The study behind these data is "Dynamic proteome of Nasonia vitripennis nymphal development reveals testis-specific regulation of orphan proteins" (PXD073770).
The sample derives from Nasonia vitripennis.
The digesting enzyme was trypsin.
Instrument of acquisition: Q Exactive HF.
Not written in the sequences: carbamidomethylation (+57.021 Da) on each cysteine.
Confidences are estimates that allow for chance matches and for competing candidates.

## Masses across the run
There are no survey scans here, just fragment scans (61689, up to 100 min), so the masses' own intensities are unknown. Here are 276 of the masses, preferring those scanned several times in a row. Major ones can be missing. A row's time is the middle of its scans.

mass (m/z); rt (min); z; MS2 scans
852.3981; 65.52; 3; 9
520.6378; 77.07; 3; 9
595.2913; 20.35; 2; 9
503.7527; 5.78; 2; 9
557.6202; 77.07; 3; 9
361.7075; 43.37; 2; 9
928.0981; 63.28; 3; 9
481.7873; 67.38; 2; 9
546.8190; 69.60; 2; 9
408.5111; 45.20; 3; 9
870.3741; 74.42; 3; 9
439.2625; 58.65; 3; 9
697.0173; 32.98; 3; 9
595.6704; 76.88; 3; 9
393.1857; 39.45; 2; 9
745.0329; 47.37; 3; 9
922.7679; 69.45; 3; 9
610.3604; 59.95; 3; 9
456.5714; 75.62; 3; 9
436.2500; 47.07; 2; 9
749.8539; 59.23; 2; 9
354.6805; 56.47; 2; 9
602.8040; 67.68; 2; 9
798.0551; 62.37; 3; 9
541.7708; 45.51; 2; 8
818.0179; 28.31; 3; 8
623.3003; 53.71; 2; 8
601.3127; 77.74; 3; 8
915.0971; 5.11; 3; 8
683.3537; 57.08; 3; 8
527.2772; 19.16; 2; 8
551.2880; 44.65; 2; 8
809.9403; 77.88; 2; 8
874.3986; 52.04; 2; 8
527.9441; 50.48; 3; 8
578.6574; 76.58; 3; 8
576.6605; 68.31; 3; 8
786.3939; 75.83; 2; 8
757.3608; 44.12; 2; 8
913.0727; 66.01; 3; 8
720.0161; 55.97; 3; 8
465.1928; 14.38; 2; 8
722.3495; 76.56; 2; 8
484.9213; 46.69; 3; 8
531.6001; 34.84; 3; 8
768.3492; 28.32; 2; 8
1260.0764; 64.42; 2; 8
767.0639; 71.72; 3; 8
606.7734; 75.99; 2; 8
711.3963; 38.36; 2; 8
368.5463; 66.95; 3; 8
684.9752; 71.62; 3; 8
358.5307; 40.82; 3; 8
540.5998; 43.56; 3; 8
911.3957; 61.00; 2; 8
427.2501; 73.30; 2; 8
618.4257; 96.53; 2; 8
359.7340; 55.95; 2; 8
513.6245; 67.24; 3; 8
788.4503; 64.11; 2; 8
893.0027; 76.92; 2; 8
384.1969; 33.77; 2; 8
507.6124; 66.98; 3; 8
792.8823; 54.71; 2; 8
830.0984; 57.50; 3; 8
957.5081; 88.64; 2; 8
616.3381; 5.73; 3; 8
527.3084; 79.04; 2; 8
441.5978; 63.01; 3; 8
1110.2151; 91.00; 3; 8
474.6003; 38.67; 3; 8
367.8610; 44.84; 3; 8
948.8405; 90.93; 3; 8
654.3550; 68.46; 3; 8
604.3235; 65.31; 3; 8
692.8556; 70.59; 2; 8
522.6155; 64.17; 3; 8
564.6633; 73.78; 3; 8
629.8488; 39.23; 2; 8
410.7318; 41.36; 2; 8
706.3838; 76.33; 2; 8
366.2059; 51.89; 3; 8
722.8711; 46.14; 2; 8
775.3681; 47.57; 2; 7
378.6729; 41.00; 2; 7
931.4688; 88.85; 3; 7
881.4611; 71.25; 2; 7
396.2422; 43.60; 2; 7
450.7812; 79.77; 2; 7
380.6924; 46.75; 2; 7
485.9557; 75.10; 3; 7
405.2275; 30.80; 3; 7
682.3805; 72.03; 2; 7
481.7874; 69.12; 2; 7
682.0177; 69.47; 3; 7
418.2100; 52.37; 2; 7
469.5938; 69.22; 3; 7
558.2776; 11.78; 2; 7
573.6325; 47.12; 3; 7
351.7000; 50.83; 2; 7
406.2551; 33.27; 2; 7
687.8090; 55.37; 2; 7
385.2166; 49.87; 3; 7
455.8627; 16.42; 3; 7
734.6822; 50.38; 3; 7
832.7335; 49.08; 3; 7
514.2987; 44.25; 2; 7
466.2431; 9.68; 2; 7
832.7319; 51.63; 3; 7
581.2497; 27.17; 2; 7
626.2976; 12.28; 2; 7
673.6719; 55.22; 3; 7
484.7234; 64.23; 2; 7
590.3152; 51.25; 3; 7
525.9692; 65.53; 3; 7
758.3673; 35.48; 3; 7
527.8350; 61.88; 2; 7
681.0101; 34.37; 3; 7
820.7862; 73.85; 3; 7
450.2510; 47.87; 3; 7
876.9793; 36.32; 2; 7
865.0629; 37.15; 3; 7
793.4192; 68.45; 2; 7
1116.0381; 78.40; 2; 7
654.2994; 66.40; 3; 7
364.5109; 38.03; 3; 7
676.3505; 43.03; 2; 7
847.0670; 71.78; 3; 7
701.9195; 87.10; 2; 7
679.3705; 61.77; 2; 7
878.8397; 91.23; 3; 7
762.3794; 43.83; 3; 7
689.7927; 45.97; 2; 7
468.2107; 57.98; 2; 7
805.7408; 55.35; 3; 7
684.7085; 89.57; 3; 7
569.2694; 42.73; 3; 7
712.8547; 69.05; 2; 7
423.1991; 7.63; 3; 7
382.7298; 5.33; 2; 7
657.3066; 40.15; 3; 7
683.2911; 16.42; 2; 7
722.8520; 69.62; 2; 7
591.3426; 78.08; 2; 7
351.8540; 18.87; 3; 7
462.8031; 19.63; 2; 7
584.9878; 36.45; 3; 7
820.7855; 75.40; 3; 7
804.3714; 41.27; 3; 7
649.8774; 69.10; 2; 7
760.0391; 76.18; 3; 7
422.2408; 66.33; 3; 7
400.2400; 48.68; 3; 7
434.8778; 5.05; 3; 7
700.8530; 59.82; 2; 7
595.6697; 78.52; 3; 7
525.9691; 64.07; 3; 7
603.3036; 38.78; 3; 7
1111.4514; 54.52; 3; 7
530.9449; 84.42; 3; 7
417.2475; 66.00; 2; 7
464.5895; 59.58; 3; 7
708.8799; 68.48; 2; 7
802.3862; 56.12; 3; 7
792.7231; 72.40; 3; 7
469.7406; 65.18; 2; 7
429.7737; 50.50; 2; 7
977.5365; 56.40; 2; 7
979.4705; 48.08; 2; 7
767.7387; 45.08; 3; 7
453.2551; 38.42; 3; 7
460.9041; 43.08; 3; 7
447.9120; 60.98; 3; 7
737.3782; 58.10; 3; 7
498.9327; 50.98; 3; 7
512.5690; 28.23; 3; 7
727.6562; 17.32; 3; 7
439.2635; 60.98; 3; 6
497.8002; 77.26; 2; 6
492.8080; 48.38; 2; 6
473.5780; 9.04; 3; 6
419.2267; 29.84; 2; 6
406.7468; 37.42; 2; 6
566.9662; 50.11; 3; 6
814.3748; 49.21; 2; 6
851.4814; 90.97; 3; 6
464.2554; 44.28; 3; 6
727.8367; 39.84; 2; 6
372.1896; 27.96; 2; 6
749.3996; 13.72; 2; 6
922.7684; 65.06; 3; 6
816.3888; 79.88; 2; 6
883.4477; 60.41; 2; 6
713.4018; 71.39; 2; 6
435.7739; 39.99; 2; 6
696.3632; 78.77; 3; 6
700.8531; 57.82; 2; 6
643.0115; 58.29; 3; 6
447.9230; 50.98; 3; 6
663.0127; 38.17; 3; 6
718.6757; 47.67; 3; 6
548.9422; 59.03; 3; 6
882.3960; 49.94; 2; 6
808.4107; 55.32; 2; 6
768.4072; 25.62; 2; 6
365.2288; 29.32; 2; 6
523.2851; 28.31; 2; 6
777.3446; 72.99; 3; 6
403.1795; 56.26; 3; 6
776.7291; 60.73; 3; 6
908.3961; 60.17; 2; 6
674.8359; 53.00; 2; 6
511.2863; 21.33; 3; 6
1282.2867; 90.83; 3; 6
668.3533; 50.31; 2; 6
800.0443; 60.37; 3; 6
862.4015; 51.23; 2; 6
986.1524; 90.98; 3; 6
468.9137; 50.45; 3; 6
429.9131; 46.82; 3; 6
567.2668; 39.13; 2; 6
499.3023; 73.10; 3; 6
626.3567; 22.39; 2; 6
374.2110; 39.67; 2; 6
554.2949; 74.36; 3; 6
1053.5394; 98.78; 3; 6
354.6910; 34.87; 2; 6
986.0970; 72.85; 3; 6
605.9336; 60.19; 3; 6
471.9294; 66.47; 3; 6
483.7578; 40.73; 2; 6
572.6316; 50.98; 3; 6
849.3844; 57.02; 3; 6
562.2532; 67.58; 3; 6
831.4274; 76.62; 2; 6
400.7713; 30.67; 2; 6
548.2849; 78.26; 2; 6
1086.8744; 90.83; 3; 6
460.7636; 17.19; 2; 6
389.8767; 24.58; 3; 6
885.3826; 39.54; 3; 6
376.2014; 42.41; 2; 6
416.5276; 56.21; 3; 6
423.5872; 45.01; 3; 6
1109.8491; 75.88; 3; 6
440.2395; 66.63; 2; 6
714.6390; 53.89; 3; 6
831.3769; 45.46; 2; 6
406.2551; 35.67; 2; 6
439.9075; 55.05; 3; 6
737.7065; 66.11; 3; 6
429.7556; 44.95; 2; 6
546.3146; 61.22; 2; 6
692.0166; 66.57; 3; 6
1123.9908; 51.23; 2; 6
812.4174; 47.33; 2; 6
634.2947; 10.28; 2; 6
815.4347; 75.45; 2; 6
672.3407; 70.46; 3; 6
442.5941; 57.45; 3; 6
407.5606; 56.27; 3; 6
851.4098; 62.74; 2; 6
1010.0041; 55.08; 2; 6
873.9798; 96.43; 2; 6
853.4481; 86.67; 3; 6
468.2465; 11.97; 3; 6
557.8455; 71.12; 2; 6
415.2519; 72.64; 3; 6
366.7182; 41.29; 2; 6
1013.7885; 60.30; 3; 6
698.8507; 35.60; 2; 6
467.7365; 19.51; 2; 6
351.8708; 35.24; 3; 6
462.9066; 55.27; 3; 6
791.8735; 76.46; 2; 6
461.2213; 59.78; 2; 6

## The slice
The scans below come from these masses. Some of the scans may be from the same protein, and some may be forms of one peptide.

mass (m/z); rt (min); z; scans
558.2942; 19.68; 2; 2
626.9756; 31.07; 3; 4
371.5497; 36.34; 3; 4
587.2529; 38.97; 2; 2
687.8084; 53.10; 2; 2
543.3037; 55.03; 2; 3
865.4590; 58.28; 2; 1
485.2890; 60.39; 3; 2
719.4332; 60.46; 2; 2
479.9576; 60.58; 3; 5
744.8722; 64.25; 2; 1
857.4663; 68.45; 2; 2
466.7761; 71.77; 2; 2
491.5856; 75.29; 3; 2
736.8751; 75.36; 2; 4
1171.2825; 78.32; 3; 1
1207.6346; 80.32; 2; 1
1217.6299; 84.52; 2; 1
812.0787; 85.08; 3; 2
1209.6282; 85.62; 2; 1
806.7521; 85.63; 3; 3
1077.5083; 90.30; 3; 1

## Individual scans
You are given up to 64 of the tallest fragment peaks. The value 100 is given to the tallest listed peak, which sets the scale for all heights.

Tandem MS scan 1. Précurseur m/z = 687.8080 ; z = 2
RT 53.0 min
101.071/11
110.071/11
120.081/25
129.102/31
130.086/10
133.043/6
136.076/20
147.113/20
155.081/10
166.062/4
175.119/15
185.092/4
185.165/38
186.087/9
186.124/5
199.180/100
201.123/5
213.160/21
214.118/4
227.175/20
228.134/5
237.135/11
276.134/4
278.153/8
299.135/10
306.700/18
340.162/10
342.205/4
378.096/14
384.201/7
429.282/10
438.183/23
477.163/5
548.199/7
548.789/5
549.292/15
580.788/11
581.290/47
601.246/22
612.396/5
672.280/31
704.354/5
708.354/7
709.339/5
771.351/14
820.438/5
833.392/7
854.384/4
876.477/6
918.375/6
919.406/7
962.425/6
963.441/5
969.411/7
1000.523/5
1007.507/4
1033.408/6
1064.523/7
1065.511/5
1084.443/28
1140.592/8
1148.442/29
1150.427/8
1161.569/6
Assignment: LIDDM(+15.99)VAYCMK
Estimated probability: 99%
Ions assigned: y1-H2O 129.102, y1-NH3 130.086, C(cam) immonium 133.043, Y immonium 136.076, y1 147.113, a2 199.180, b2 227.175, y2 278.153, b3 342.205, int(DDM(+15.99)) 378.096, y3 438.183, int(DDM(+15.99)V) 477.163, y4 601.246, y5 672.280, y6 771.351, y7-CH4SO 854.384, y8-CH4SO 969.411, y8 1033.408, y9-CH4SO 1084.443, y9 1148.442

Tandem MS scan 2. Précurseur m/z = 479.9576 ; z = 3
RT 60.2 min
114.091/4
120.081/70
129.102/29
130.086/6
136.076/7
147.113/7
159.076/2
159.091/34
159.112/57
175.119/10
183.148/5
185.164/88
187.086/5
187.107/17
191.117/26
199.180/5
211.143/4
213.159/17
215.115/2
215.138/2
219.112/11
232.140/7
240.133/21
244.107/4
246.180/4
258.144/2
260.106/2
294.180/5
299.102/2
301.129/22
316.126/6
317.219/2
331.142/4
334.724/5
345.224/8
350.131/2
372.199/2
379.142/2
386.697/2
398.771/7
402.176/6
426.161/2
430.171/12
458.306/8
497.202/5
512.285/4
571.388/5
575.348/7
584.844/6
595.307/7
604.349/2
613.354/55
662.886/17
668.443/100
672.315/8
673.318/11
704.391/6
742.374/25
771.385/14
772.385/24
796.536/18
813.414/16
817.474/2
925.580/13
Assignment: LVGGWEKPIIIGR
Estimated probability: 99%
Ions assigned: W immonium 159.091, y1 175.119, int(PI-CO) 183.148, a2 185.164, int(PI) 211.143, b2 213.159, y2-NH3 215.115, y2 232.140, int(EK-H2O) 240.133, int(GW) 244.107, int(EK) 258.144, int(GGW) 301.129, int(WE) 316.126, y6²⁺ 334.724, y3 345.224, y7²⁺ 398.771, int(GGWE) 430.171, y4 458.306, y5 571.388, y10²⁺ 584.844, y11-H2O²⁺ 604.349, y11²⁺ 613.354, y12²⁺ 662.886, y6 668.443, y7 796.536, y8 925.580

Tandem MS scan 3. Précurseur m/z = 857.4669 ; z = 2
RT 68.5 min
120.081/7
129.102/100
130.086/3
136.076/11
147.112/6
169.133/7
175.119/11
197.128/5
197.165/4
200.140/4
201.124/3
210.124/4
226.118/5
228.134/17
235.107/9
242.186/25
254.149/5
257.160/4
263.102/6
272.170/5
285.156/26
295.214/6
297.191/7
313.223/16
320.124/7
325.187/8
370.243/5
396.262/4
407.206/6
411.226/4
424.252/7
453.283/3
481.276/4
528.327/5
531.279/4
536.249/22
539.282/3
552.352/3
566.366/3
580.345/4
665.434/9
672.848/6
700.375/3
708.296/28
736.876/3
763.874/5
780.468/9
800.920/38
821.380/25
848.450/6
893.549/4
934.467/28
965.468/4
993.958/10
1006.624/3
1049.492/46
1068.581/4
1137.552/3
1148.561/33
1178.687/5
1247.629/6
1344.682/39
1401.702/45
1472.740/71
Assignment: IKAGPVVDILGDEMTR
Estimated probability: 99%
Ions assigned: int(PV-CO) 169.133, y1 175.119, int(PV) 197.128, int(KA) 200.140, int(AGP) 226.118, b2 242.186, int(GPV) 254.149, int(KAG) 257.160, b3-H2O 295.214, b3 313.223, int(AGPV) 325.187, b4 370.243, y3 407.206, int(PVVD) 411.226, y4 536.249, b6 566.366, b7 665.434, y12²⁺ 672.848, y6 708.296, y14²⁺ 736.876, b8 780.468, y15²⁺ 800.920, y7 821.380, precursor-H2O²⁺ 848.450, b9 893.549, y8 934.467, b10 1006.624, y9 1049.492, y10 1148.561, b12 1178.687, y11 1247.629, y12 1344.682, y13 1401.702, y14 1472.740

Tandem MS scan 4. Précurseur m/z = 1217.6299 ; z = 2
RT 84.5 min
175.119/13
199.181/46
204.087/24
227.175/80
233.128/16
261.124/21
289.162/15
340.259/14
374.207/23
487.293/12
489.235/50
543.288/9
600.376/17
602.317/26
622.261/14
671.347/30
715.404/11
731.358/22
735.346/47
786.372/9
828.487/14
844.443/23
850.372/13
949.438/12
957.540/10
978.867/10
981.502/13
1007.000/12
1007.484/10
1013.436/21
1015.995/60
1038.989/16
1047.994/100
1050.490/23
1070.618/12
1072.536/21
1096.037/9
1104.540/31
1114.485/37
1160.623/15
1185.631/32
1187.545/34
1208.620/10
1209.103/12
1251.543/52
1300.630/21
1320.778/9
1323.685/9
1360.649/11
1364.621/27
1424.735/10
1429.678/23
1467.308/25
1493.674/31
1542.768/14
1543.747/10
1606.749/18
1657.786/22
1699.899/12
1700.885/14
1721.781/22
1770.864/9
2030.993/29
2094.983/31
Assignment: LILPYLDIELHTYDLGM(+15.99)ENR
Estimated probability: 90%
Ions assigned: y1 175.119, a2 199.181, b2 227.175, int(PY-CO) 233.128, int(PY) 261.124, y2 289.162, b3 340.259, int(LPY) 374.207, int(ILPY) 487.293, int(PYLD) 489.235, b5 600.376, int(PYLDI) 602.317, y5 622.261, y6-CH4SO 671.347, int(PYLDIE) 731.358, y6 735.346, y7-CH4SO 786.372, b7 828.487, y7 850.372, y8-CH4SO 949.438, y8 1013.436, y17-CH4SO²⁺ 1015.995, y17-H2O²⁺ 1038.989, y17²⁺ 1047.994, y9-CH4SO 1050.490, b9 1070.618, y18-CH4SO²⁺ 1072.536, y18²⁺ 1104.540, y9 1114.485, y10-CH4SO 1187.545, precursor-H2O²⁺ 1208.620, precursor-NH3²⁺ 1209.103, y10 1251.543, y11-CH4SO 1300.630, y11 1364.621, y12-CH4SO 1429.678, y12 1493.674, y13 1606.749, y14-CH4SO 1657.786, b14 1699.899, y14 1721.781, y15-CH4SO 1770.864, y17-CH4SO 2030.993, y17 2094.983

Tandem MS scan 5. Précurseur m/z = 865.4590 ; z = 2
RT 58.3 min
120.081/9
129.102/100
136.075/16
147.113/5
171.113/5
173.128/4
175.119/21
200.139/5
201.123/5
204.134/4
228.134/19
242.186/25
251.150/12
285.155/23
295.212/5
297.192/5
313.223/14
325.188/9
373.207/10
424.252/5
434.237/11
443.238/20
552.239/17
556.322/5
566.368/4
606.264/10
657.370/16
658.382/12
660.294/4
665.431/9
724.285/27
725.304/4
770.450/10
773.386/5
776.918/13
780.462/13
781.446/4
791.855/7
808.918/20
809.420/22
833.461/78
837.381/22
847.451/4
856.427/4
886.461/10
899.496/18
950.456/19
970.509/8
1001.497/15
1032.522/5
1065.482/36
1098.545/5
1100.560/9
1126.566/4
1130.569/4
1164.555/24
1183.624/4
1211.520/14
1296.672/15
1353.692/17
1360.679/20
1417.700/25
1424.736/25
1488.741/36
Compared with scan 3, this peptide measures about 15.98 Da heavier. Shared peaks include that scan's b2, b3, b6, b7, b8 and y1. Moved by the same mass: that scan's y4 to 552.239, y6 to 724.285, y7 to 837.381, y8 to 950.456, y9 to 1065.482.
Assignment: IKAGPVVDILGDEM(+15.99)TR
Estimated probability: 99%
Ions assigned: y1 175.119, b2 242.186, b3-H2O 295.212, b3 313.223, int(AGPV) 325.188, y4 552.239, b6 566.368, y6-CH4SO 660.294, b7 665.431, y6 724.285, y15-CH4SO²⁺ 776.918, b8 780.462, y15²⁺ 808.918, y15²⁺ 13C 809.420, precursor-CH4SO²⁺ 833.461, y7 837.381, y8-CH4SO 886.461, y8 950.456, y9 1065.482, y10-CH4SO 1100.560, y10 1164.555, y12-CH4SO 1296.672, y13-CH4SO 1353.692, y12 1360.679, y13 1417.700, y14-CH4SO 1424.736, y14 1488.741

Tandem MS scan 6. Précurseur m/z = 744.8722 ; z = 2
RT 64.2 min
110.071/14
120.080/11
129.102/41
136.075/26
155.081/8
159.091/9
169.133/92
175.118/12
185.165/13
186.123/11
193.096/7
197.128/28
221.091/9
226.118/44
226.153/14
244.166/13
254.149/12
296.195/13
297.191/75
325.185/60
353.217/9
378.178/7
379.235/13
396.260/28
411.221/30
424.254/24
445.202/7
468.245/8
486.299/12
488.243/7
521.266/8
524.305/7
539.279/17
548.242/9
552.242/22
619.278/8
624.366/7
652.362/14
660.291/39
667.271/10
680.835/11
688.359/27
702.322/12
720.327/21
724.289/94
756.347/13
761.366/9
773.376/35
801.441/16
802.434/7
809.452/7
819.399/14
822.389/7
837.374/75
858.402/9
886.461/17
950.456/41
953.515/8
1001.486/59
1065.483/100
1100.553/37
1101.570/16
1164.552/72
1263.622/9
Relative to scan 5, this peptide measures about 241.17 Da lighter. The peaks in common include scan 5's y1, y4, y6, y7, y8, y9 and y10. Shifted by that mass: scan 5's b6 to 325.185 (b4 here), b7 to 424.254 (b5 here), b8 to 539.279 (b6 here).
Assignment: AGPVVDILGDEM(+15.99)TR
Estimated probability: 99%
Ions assigned: int(GP) 155.081, int(PV-CO) 169.133, y1 175.118, int(PV) 197.128, b3 226.118, int(GPV) 254.149, int(PVV) 296.195, a4 297.191, b4 325.185, int(GPVV) 353.217, a5 396.260, int(PVVD) 411.221, b5 424.254, y4-CH4SO 488.243, b6-H2O 521.266, int(PVVDI) 524.305, b6 539.279, y4 552.242, a7 624.366, b7 652.362, y6-CH4SO 660.291, y5 667.271, y12²⁺ 680.835, y6 724.289, y7-CH4SO 773.376, y7 837.374, y8-CH4SO 886.461, y8 950.456, y9-CH4SO 1001.486, y9 1065.483, y10-CH4SO 1100.553, y10 1164.552, y11 1263.622

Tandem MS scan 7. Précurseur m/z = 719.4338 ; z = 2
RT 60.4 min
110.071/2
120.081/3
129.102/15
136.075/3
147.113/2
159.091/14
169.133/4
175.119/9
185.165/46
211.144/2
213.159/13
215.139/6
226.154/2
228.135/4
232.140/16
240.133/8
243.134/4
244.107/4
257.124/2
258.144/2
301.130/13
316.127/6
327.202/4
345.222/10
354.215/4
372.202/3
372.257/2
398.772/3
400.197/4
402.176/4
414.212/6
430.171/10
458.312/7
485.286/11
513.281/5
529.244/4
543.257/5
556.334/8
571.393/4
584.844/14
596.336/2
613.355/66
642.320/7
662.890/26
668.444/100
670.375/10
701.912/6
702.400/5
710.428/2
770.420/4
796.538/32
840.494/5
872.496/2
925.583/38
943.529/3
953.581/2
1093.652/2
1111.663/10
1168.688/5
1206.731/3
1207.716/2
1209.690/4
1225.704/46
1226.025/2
Same neutral mass as scan 2, at another charge and at about the same time. The peaks in common include scan 2's y5, y6, y7, y7²⁺, y8, y10²⁺, y11²⁺ and y12²⁺.
Assignment: LVGGWEKPIIIGR
Estimated probability: 99%
Ions assigned: W immonium 159.091, y1 175.119, a2 185.165, int(PI) 211.144, b2 213.159, int(KP) 226.154, y2 232.140, int(EK-H2O) 240.133, int(GW) 244.107, int(EK) 258.144, int(GGW) 301.130, int(WE) 316.127, b4 327.202, y3 345.222, y7²⁺ 398.772, int(VGGW) 400.197, int(GGWE) 430.171, y4 458.312, a5 485.286, b5 513.281, y9²⁺ 556.334, y5 571.393, y10²⁺ 584.844, y11²⁺ 613.355, b6 642.320, y12²⁺ 662.890, y6 668.444, precursor-H2O²⁺ 710.428, b7 770.420, y7 796.538, y8 925.583, y9 1111.663, y10 1168.688, b11 1206.731, y11 1225.704

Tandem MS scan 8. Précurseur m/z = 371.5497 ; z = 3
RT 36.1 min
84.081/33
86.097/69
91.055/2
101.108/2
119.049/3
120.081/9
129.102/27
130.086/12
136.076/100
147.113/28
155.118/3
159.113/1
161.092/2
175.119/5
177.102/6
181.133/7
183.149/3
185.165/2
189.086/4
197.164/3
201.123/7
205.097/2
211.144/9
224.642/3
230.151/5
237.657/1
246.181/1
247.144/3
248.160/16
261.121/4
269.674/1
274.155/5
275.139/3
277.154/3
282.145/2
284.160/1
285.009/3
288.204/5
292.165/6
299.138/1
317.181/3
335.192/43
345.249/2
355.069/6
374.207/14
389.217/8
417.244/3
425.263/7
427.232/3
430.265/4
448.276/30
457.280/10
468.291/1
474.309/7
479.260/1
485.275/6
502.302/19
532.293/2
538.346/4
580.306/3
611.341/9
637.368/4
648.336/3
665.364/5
Assignment: KYPLYLSTK
Estimated probability: 99%
Ions assigned: K-NH3 immonium 84.081, L/I immonium 86.097, a1 101.108, y1-H2O 129.102, y1-NH3 130.086, Y immonium 136.076, y1 147.113, int(ST-CO) 161.092, int(PL-CO) 183.149, int(ST) 189.086, int(LS) 201.123, int(PL) 211.144, y4²⁺ 224.642, y2-H2O 230.151, y2 248.160, int(YP) 261.121, b2-H2O 274.155, b2-NH3 275.139, int(LY) 277.154, b2 292.165, y3-H2O 317.181, y3 335.192, int(YPL) 374.207, b3 389.217, y4-H2O 430.265, y4 448.276, a4 474.309, b4-NH3 485.275, b4 502.302, y5 611.341, a5 637.368, b5-NH3 648.336, b5 665.364

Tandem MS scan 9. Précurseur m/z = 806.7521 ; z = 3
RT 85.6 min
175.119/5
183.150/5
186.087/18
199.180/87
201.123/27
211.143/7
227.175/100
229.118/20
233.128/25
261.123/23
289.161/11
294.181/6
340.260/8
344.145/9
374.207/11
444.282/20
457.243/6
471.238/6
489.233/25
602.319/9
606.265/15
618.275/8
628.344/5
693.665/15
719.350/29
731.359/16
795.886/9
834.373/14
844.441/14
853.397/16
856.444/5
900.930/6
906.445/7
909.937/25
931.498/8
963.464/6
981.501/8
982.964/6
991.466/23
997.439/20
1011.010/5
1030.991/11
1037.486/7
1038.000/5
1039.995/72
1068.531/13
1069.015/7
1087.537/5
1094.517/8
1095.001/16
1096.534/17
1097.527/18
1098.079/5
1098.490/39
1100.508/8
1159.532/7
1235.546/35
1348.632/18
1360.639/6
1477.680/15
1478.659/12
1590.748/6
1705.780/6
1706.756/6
Compared with scan 4, this peptide measures about 16.01 Da lighter. Shared peaks include scan 4's b2, b3, y1 and y2. Moved by the same mass: scan 4's y5 to 606.265, y6 to 719.350, y7 to 834.373, y8 to 997.439, y9 to 1098.490.
Assignment: LILPYLDIELHTYDLGMENR
Estimated probability: 99%
Ions assigned: y1 175.119, int(LP-CO) 183.150, a2 199.180, int(LD-CO) 201.123, int(LP) 211.143, b2 227.175, int(LD) 229.118, int(PY-CO) 233.128, int(PY) 261.123, y2 289.161, b3 340.260, int(LPY) 374.207, int(PYLD) 489.233, int(PYLDI) 602.319, y5 606.265, y10²⁺ 618.275, y17³⁺ 693.665, y6 719.350, y18³⁺ 731.359, y13²⁺ 795.886, y7 834.373, y14²⁺ 853.397, y15-H2O²⁺ 900.930, y15²⁺ 909.937, y16-NH3²⁺ 982.964, y16²⁺ 991.466, y8 997.439, y17-H2O²⁺ 1030.991, y17²⁺ 1039.995, y18-H2O²⁺ 1087.537, y18²⁺ 1096.534, y9 1098.490, y10 1235.546, y11 1348.632, y12 1477.680, y13 1590.748, y14 1705.780

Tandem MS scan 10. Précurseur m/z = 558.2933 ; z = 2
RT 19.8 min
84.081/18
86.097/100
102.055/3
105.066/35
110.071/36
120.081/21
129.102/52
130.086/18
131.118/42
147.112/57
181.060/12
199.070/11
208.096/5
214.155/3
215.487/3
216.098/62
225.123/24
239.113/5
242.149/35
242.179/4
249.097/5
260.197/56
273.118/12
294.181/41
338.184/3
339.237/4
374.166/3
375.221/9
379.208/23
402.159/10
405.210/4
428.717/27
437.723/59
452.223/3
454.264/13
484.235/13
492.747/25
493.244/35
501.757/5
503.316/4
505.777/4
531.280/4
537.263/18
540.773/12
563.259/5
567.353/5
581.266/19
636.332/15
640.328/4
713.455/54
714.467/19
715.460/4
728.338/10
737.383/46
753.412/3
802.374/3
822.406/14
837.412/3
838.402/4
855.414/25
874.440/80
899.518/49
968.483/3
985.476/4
Assignment: IQHTVNEFK
Estimated probability: 99%
Ions assigned: K-NH3 immonium 84.081, L/I immonium 86.097, E immonium 102.055, H immonium 110.071, F immonium 120.081, y1-H2O 129.102, y1-NH3 130.086, y1 147.112, a2 214.155, b2-NH3 225.123, int(HT) 239.113, b2 242.149, y2 294.181, b6-H2O²⁺ 338.184, b3 379.208, y3-H2O 405.210, y7-H2O²⁺ 428.717, y7²⁺ 437.723, int(HTVN) 452.223, y8-H2O²⁺ 492.747, y8-NH3²⁺ 493.244, y8²⁺ 501.757, y4 537.263, y5 636.332, y6 737.383, b7 822.406, y7 874.440, y8-NH3 985.476
Probable co-eluting peptide: SQGEPIKDLK (2+, m/z 557.81): b2 216.098, y2 260.197, b3 273.118, y3 375.221, b4 402.159, y4 503.316, y6 713.455, b8 855.414, y8 899.518

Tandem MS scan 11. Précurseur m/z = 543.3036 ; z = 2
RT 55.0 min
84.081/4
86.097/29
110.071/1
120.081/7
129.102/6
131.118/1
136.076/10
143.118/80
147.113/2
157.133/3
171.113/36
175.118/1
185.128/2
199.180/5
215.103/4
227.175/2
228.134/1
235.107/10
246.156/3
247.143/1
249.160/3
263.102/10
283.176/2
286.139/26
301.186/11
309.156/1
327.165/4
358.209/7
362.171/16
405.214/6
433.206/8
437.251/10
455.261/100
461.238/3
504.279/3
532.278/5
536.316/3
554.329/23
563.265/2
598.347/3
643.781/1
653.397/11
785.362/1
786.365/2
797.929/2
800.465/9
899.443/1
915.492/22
Assignment: AVDFVVPGPGK
Estimated probability: 99%
Ions assigned: K-NH3 immonium 84.081, F immonium 120.081, y1-H2O 129.102, a2 143.118, y1 147.113, b2 171.113, int(VD) 215.103, y5²⁺ 228.134, int(DF-CO) 235.107, int(FV) 247.143, int(DF) 263.102, y3-H2O 283.176, b3 286.139, y3 301.186, int(PGPG) 309.156, y4 358.209, int(VDF) 362.171, a4 405.214, b4 433.206, y5 455.261, int(VDFV) 461.238, a5 504.279, b5 532.278, y6 554.329, y7 653.397, y8 800.465, y9 915.492

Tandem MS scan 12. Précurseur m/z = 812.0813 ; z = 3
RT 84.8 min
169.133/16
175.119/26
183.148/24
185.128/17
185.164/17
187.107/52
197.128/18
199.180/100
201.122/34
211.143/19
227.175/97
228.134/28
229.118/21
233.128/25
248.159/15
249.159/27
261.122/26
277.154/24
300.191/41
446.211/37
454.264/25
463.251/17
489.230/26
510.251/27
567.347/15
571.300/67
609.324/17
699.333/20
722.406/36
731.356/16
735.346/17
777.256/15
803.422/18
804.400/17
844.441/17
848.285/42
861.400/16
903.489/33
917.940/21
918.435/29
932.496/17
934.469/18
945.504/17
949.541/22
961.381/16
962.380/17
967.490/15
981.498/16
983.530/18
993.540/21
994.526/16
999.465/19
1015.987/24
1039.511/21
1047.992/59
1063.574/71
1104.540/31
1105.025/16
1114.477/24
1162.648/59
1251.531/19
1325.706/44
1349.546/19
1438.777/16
The same neutral mass as scan 4, in a different charge state and at about the same time. The peaks in common include scan 4's b2, y1, y6, y9, y10, y17²⁺ and y18²⁺.
Assignment: LILPYLDIELHTYDLGM(+15.99)ENR
Estimated probability: 90%
Ions assigned: y1 175.119, a2 199.180, b2 227.175, int(PYLDIE) 731.356, y6 735.346, y14²⁺ 861.400, y15²⁺ 917.940, y15²⁺ 13C 918.435, y16²⁺ 999.465, y17-CH4SO²⁺ 1015.987, y17²⁺ 1047.992, y18²⁺ 1104.540, y9 1114.477, y10 1251.531

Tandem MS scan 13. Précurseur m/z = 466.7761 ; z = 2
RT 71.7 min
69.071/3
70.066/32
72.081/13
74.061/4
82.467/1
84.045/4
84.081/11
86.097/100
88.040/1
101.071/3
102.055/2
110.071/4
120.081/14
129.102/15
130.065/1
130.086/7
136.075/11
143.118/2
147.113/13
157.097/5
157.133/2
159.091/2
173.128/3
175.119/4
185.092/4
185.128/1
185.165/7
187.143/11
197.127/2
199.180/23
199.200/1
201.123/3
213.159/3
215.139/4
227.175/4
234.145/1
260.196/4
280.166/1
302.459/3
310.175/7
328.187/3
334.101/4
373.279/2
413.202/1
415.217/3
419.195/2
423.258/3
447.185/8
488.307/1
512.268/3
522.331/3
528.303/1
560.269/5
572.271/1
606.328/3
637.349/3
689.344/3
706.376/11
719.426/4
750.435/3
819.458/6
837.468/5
Assignment: IIW(+31.99)DLIK
Estimated probability: 90%
Ions assigned: K-NH3 immonium 84.081, L/I immonium 86.097, D immonium 88.040, y1-H2O 129.102, y1-NH3 130.086, y1 147.113, W immonium 159.091, a2 199.180, b2 227.175, y2 260.196, int(W(+31.99)D) 334.101, y3 373.279, int(IW(+31.99)D) 447.185, y4 488.307, b4 560.269, y5-NH3 689.344, y5 706.376, y6 819.458

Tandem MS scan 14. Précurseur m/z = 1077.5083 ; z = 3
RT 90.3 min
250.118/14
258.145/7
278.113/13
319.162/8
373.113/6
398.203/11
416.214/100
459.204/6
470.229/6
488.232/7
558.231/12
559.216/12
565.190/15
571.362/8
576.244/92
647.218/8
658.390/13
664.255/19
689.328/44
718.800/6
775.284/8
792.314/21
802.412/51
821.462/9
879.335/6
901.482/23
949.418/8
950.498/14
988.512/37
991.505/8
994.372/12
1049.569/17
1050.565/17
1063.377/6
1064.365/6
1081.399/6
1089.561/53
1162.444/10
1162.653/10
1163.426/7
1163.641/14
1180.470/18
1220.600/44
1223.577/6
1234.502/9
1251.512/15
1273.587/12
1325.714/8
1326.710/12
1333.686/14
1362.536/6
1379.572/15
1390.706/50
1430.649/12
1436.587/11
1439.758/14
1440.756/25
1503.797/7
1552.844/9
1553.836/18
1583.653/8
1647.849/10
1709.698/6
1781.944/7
Assignment: NYDGDVQSDSVAQGFGSLGLMTSVLLCPDGK
Estimated probability: 99%
Ions assigned: a2 250.118, int(SVA) 258.145, b2 278.113, y3 319.162, y4-H2O 398.203, y4 416.214, y5-H2O 558.231, y5-NH3 559.216, b5 565.190, y5 576.244, b6 664.255, y6 689.328, b7-NH3 775.284, b7 792.314, y7 802.412, y8 901.482, y9 988.512, b9 994.372, b10 1081.399, y10 1089.561, b11 1180.470, y11 1220.600, b12 1251.512, y12 1333.686, b13-NH3 1362.536, b13 1379.572, y13 1390.706, b14 1436.587, y14 1503.797, b15 1583.653, y16 1647.849, b17-H2O 1709.698

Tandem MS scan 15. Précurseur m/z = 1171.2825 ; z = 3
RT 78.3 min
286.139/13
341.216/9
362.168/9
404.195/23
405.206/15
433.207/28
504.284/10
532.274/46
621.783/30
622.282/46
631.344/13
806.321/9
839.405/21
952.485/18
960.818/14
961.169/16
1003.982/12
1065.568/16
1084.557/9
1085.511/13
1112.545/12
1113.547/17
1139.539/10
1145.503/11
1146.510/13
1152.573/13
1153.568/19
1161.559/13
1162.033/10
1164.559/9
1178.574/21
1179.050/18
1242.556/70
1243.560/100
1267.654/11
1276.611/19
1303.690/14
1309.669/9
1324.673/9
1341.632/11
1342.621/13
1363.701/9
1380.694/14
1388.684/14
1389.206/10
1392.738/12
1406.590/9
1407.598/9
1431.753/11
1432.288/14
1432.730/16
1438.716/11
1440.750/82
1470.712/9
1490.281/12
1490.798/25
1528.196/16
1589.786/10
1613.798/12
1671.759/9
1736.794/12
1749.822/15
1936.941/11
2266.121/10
Assignment: AVDFVVPGPGKLELTWTSPSGEKIQHTVNEFK selected as M+1
Estimated probability: 60%
Ions assigned: b3 286.139, int(VDF) 362.168, y3-H2O 405.206, b4 433.207, a5 504.284, b5 532.274, b6 631.344, y24²⁺ 1363.701, y26-H2O²⁺ 1431.753, y26²⁺ 1440.750, y27²⁺ 1490.281

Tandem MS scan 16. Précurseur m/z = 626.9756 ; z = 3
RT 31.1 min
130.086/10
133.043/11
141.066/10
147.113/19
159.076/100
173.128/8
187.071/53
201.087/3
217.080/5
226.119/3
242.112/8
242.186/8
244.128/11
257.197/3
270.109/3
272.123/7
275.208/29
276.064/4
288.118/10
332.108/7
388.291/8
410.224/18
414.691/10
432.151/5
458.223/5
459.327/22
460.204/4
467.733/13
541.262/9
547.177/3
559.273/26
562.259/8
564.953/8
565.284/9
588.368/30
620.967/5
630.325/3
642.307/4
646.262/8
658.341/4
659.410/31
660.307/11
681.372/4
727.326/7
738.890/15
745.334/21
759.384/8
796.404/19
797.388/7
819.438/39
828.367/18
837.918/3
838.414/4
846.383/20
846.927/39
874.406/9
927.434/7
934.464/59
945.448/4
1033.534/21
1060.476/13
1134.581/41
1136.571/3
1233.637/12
Assignment: DATDDKVTVDCAEAIKK
Estimated probability: 99%
Ions assigned: y1-NH3 130.086, C(cam) immonium 133.043, y1 147.113, a2 159.076, b2 187.071, int(AE) 201.087, int(TD) 217.080, int(IK) 242.186, int(DK) 244.128, y2-H2O 257.197, b3-H2O 270.109, int(AEA) 272.123, y2 275.208, int(DC) 276.064, b3 288.118, int(TDD) 332.108, y3 388.291, y7²⁺ 410.224, b8-H2O²⁺ 414.691, int(CAEA) 432.151, int(DDKV) 458.223, y4 459.327, int(TDDK) 460.204, y8²⁺ 467.733, y15³⁺ 564.953, y15³⁺ 13C 565.284, y5 588.368, precursor-H2O³⁺ 620.967, b6 646.262, y6 659.410, y12²⁺ 681.372, b7-H2O 727.326, y13²⁺ 738.890, b7 745.334, y14²⁺ 796.404, y7 819.438, b8-H2O 828.367, y15-H2O²⁺ 837.918, y15-NH3²⁺ 838.414, b8 846.383, y15²⁺ 846.927, b9-H2O 927.434, y8 934.464, b9 945.448, y9 1033.534, b10 1060.476, y10 1134.581, y11 1233.637

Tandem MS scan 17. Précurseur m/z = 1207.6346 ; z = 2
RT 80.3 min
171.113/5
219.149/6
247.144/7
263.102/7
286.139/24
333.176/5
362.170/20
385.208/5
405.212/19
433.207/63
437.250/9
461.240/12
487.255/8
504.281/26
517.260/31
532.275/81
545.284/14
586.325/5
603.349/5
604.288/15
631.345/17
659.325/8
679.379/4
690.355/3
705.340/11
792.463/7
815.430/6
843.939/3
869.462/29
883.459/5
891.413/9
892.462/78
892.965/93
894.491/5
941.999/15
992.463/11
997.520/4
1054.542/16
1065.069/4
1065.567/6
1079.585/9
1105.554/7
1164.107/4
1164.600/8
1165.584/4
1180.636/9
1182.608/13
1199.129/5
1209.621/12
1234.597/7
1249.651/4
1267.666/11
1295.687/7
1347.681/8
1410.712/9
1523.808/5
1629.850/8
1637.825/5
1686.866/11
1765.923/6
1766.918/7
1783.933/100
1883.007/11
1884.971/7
Relative to scan 11, this peptide measures about 1328.66 Da heavier. Recurring here: scan 11's b2, b3, b4 and b5. Shifted by that mass, divided by the ion's charge: that scan's y3 to 1629.850 (y15 here), y4 to 1686.866 (y16 here), y5 to 1783.933 (y17 here), y5²⁺ to 892.462 (y17²⁺ here), y6 to 1883.007 (y18 here).
Assignment: AVDFVVPGPGKLELTWTSPSGEK
Estimated probability: 99%
Ions assigned: b2 171.113, int(FV-CO) 219.149, int(FV) 247.144, int(DF) 263.102, b3 286.139, y3 333.176, int(VDF) 362.170, a4 405.212, b4 433.207, int(PGPGK) 437.250, int(VDFV) 461.240, a5 504.281, y5 517.260, b5 532.275, a6 603.349, y6 604.288, b6 631.345, y7 705.340, y15²⁺ 815.430, y16²⁺ 843.939, y17-H2O²⁺ 883.459, y8 891.413, y17²⁺ 892.462, y17²⁺ 13C 892.965, y18²⁺ 941.999, y9 992.463, y20²⁺ 1065.069, y20²⁺ 13C 1065.567, y10 1105.554, precursor-NH3²⁺ 1199.129, y11 1234.597, y12 1347.681, y15 1629.850, y16 1686.866, y17-H2O 1765.923, y17-NH3 1766.918, y17 1783.933, y18 1883.007

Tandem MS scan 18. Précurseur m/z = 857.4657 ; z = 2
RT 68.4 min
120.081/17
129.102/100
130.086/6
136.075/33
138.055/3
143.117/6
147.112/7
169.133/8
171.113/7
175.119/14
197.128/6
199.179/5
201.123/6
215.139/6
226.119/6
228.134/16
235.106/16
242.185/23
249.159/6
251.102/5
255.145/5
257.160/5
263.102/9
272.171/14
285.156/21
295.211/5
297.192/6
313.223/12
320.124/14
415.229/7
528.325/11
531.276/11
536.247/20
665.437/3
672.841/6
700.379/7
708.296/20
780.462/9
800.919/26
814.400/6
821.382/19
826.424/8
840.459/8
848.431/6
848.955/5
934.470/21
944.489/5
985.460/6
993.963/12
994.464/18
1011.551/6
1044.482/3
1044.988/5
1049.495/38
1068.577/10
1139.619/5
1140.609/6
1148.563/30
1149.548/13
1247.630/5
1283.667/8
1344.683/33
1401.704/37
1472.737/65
The same precursor as scan 3 and at about the same time. The peaks in common include scan 3's y9, y10, y11, y12, y12²⁺, y13, y14 and y15²⁺.
Assignment: IKAGPVVDILGDEMTR
Estimated probability: 99%
Ions assigned: int(LG-CO) 143.117, int(PV-CO) 169.133, int(LG) 171.113, y1 175.119, int(PV) 197.128, int(AGP) 226.119, b2 242.185, int(KAG) 257.160, b3-H2O 295.211, b3 313.223, y4 536.247, b7 665.437, y12²⁺ 672.841, y6 708.296, b8 780.462, y15²⁺ 800.919, y7 821.382, precursor-NH3²⁺ 848.955, y8 934.470, y9 1049.495, y10 1148.563, y11 1247.630, y12 1344.683, y13 1401.704, y14 1472.737

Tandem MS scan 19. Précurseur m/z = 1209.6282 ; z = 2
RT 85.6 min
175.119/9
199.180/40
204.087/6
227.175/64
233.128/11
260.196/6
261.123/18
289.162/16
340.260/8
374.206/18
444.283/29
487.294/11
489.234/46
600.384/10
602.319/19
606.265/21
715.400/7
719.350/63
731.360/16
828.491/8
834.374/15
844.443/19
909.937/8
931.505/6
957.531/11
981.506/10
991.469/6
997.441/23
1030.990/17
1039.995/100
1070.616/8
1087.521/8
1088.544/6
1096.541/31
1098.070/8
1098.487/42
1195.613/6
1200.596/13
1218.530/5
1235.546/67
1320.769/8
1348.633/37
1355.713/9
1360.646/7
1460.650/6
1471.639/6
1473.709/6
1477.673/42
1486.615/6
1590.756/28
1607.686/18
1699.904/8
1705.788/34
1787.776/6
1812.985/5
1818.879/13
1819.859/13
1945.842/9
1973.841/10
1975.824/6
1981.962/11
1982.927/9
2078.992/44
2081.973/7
The same neutral mass as scan 9, in a different charge state and at about the same time. Recurring here: that scan's y11, y12, y13, y14, y15²⁺, y16²⁺, y17²⁺ and y18²⁺.
Assignment: LILPYLDIELHTYDLGMENR
Estimated probability: 99%
Ions assigned: y1 175.119, a2 199.180, b2 227.175, int(PY-CO) 233.128, int(PY) 261.123, y2 289.162, b3 340.260, int(LPY) 374.206, int(ILPY) 487.294, int(PYLD) 489.234, int(PYLDI) 602.319, y5 606.265, y6 719.350, int(PYLDIE) 731.360, b7 828.491, y7 834.374, y15²⁺ 909.937, y16²⁺ 991.469, y8 997.441, y17-H2O²⁺ 1030.990, y17²⁺ 1039.995, b9 1070.616, y18²⁺ 1096.541, y9 1098.487, y10-NH3 1218.530, y10 1235.546, b11 1320.769, y11 1348.633, y12-NH3 1460.650, y12 1477.673, y13 1590.756, b14 1699.904, y14 1705.788, b15 1812.985, y15 1818.879, y17 2078.992

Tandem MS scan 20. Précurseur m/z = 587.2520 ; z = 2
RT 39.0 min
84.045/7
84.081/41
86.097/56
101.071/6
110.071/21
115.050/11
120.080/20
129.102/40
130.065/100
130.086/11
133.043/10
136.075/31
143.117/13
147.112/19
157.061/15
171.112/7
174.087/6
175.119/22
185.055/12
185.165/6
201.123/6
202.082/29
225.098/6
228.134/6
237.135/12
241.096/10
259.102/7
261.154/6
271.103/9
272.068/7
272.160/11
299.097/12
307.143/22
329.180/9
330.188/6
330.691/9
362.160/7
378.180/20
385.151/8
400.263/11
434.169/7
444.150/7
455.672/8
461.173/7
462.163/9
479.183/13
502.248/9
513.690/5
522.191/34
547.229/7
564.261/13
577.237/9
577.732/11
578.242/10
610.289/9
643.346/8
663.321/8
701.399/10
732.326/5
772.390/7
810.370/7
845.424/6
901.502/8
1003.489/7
Assignment: no peptide assigned

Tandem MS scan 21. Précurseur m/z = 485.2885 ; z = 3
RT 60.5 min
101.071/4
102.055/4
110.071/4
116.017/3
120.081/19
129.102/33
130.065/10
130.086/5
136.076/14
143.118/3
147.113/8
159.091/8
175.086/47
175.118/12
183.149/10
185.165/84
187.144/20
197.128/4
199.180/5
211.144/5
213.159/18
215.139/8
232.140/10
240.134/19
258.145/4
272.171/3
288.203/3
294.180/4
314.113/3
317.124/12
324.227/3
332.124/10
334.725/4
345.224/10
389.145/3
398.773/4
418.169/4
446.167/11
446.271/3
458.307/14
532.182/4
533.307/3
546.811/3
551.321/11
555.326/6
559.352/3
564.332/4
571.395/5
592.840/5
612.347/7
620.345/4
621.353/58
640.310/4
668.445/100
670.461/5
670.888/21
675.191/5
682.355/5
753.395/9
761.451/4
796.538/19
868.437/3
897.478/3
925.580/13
Relative to scan 7, this peptide measures about 15.99 Da heavier. Recurring here: scan 7's y2, y3, y4, y5, y6, y7, y7²⁺ and y8. Shifted by that mass, divided by the ion's charge: that scan's y9²⁺ to 564.332, y10²⁺ to 592.840, y11²⁺ to 621.353, y12²⁺ to 670.888.
Assignment: LVGGW(+15.99)EKPIIIGR
Estimated probability: 90%
Ions assigned: E immonium 102.055, W immonium 159.091, y1 175.118, int(PI-CO) 183.149, a2 185.165, int(PI) 211.144, b2 213.159, y2 232.140, int(EK-H2O) 240.134, int(EK) 258.145, int(W(+15.99)E-H2O) 314.113, int(GGW(+15.99)) 317.124, int(PII) 324.227, int(W(+15.99)E) 332.124, y6²⁺ 334.725, y3 345.224, int(GW(+15.99)E) 389.145, y7²⁺ 398.773, int(GGW(+15.99)E) 446.167, y4 458.307, b10-NH3²⁺ 546.811, b10²⁺ 555.326, y9²⁺ 564.332, y5 571.395, y10²⁺ 592.840, y11-H2O²⁺ 612.347, y11²⁺ 621.353, b6-H2O 640.310, y6 668.445, y12²⁺ 670.888, y7 796.538, y8 925.580

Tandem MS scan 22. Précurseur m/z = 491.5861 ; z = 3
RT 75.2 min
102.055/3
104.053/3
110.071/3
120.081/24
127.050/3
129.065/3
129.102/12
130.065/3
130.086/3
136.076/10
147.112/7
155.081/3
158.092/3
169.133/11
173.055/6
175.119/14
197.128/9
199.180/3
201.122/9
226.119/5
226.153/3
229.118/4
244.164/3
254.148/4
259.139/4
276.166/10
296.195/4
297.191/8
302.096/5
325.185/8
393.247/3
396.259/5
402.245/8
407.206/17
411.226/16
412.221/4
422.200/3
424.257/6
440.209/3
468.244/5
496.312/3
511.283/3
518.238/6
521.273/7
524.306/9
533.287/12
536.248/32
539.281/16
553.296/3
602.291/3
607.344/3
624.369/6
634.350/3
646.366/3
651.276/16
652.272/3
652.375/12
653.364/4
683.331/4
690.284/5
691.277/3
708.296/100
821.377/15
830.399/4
Against scan 6, the neutral mass is about 15.99 Da lighter. Recurring here: that scan's b3, b4, b5, b6 and y1. Shifted by that mass: scan 6's y4 to 536.248, y5 to 651.276, y6 to 708.296, y7 to 821.377.
Assignment: AGPVVDILGDEMTR
Estimated probability: 99%
Ions assigned: E immonium 102.055, M immonium 104.053, b2 129.065, int(GP) 155.081, y1-NH3 158.092, int(PV-CO) 169.133, int(GD) 173.055, y1 175.119, int(PV) 197.128, int(DI-CO) 201.122, b3 226.119, int(DI) 229.118, int(GPV) 254.148, y2-NH3 259.139, y2 276.166, int(PVV) 296.195, a4 297.191, int(GDE) 302.096, b4 325.185, a5 396.259, y3 407.206, int(PVVD) 411.226, b5 424.257, a6 511.283, y4-H2O 518.238, b6-H2O 521.273, int(PVVDI) 524.306, y4 536.248, b6 539.281, b7-H2O 634.350, y5 651.276, y6-H2O 690.284, y6-NH3 691.277, y6 708.296, y7 821.377

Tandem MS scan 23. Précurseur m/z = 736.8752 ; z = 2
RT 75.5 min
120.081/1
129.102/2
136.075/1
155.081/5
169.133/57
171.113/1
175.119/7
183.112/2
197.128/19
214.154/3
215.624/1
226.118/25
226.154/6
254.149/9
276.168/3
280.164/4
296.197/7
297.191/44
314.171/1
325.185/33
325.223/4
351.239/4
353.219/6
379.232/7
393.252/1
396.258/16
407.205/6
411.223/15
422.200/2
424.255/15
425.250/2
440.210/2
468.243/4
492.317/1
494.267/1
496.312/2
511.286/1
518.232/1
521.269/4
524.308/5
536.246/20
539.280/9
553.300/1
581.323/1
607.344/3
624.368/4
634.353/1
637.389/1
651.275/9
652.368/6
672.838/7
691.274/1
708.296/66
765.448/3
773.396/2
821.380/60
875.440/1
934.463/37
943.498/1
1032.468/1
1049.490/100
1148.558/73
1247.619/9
The same neutral mass as scan 22, in a different charge state and at about the same time. Recurring here: scan 22's b6, y1, y2, y3, y4, y5, y6 and y7.
Assignment: AGPVVDILGDEMTR
Estimated probability: 99%
Ions assigned: int(GP) 155.081, int(PV-CO) 169.133, int(LG) 171.113, y1 175.119, int(PV) 197.128, b3 226.118, int(GPV) 254.149, y2 276.168, int(PVV) 296.197, a4 297.191, int(VVD) 314.171, b4 325.185, int(GPVV) 353.219, a5 396.258, y3 407.205, int(PVVD) 411.223, b5 424.255, a6 511.286, y4-H2O 518.232, b6-H2O 521.269, int(PVVDI) 524.308, y4 536.246, b6 539.280, a7 624.368, b7-H2O 634.353, int(PVVDIL) 637.389, y5 651.275, b7 652.368, y12²⁺ 672.838, y6-NH3 691.274, y6 708.296, b8 765.448, y7 821.380, y8 934.463, y9-NH3 1032.468, y9 1049.490, y10 1148.558, y11 1247.619

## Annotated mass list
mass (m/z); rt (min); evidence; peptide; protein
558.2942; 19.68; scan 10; IQHTVNEFK; Isocitrate dehydrogenase [NADP] (A0A7M7GAJ9)
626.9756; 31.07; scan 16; DATDDKVTVDCAEAIKK; Isocitrate dehydrogenase [NADP] (A0A7M7GAJ9)
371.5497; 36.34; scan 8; KYPLYLSTK; Isocitrate dehydrogenase [NADP] (A0A7M7GAJ9)
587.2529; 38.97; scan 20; unlabelled; -
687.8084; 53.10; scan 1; LIDDM(+15.99)VAYCMK; Isocitrate dehydrogenase [NADP] (A0A7M7GAJ9)
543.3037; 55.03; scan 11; AVDFVVPGPGK; Isocitrate dehydrogenase [NADP] (A0A7M7GAJ9)
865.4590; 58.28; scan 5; IKAGPVVDILGDEM(+15.99)TR; Isocitrate dehydrogenase [NADP] (A0A7M7GAJ9)
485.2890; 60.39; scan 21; LVGGW(+15.99)EKPIIIGR; Isocitrate dehydrogenase [NADP] (A0A7M7GAJ9)
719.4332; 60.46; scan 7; LVGGWEKPIIIGR; Isocitrate dehydrogenase [NADP] (A0A7M7GAJ9)
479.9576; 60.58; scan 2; LVGGWEKPIIIGR; Isocitrate dehydrogenase [NADP] (A0A7M7GAJ9)
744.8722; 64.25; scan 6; AGPVVDILGDEM(+15.99)TR; Isocitrate dehydrogenase [NADP] (A0A7M7GAJ9)
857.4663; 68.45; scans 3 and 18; IKAGPVVDILGDEMTR; Isocitrate dehydrogenase [NADP] (A0A7M7GAJ9)
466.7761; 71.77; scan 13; IIW(+31.99)DLIK; Isocitrate dehydrogenase [NADP] (A0A7M7GAJ9)
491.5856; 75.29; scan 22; AGPVVDILGDEMTR; Isocitrate dehydrogenase [NADP] (A0A7M7GAJ9)
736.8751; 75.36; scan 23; AGPVVDILGDEMTR; Isocitrate dehydrogenase [NADP] (A0A7M7GAJ9)
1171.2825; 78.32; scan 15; AVDFVVPGPGKLELTWTSPSGEKIQHTVNEFK selected as M+1 (uncertain); Isocitrate dehydrogenase [NADP] (A0A7M7GAJ9), if the peptide is right
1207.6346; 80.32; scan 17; AVDFVVPGPGKLELTWTSPSGEK; Isocitrate dehydrogenase [NADP] (A0A7M7GAJ9)
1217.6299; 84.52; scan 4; LILPYLDIELHTYDLGM(+15.99)ENR; Isocitrate dehydrogenase [NADP] (A0A7M7GAJ9)
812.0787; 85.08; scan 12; LILPYLDIELHTYDLGM(+15.99)ENR; Isocitrate dehydrogenase [NADP] (A0A7M7GAJ9)
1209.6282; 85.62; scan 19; LILPYLDIELHTYDLGMENR; Isocitrate dehydrogenase [NADP] (A0A7M7GAJ9)
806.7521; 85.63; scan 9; LILPYLDIELHTYDLGMENR; Isocitrate dehydrogenase [NADP] (A0A7M7GAJ9)
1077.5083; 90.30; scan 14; NYDGDVQSDSVAQGFGSLGLMTSVLLCPDGK; Isocitrate dehydrogenase [NADP] (A0A7M7GAJ9)

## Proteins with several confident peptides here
- Scans 1, 2, 3, 4, 5, 6, 7, 8, 9, 10, 11, 12, 13, 14, 16, 17, 18, 19, 21, 22 and 23: 12 peptides of Isocitrate dehydrogenase [NADP] (A0A7M7GAJ9). These scans cover residues 75-97, 100-136, 190-202, 211-242, 272-280, 318-328 and 339-369 of its 479 residues. Scan 15 may belong here too.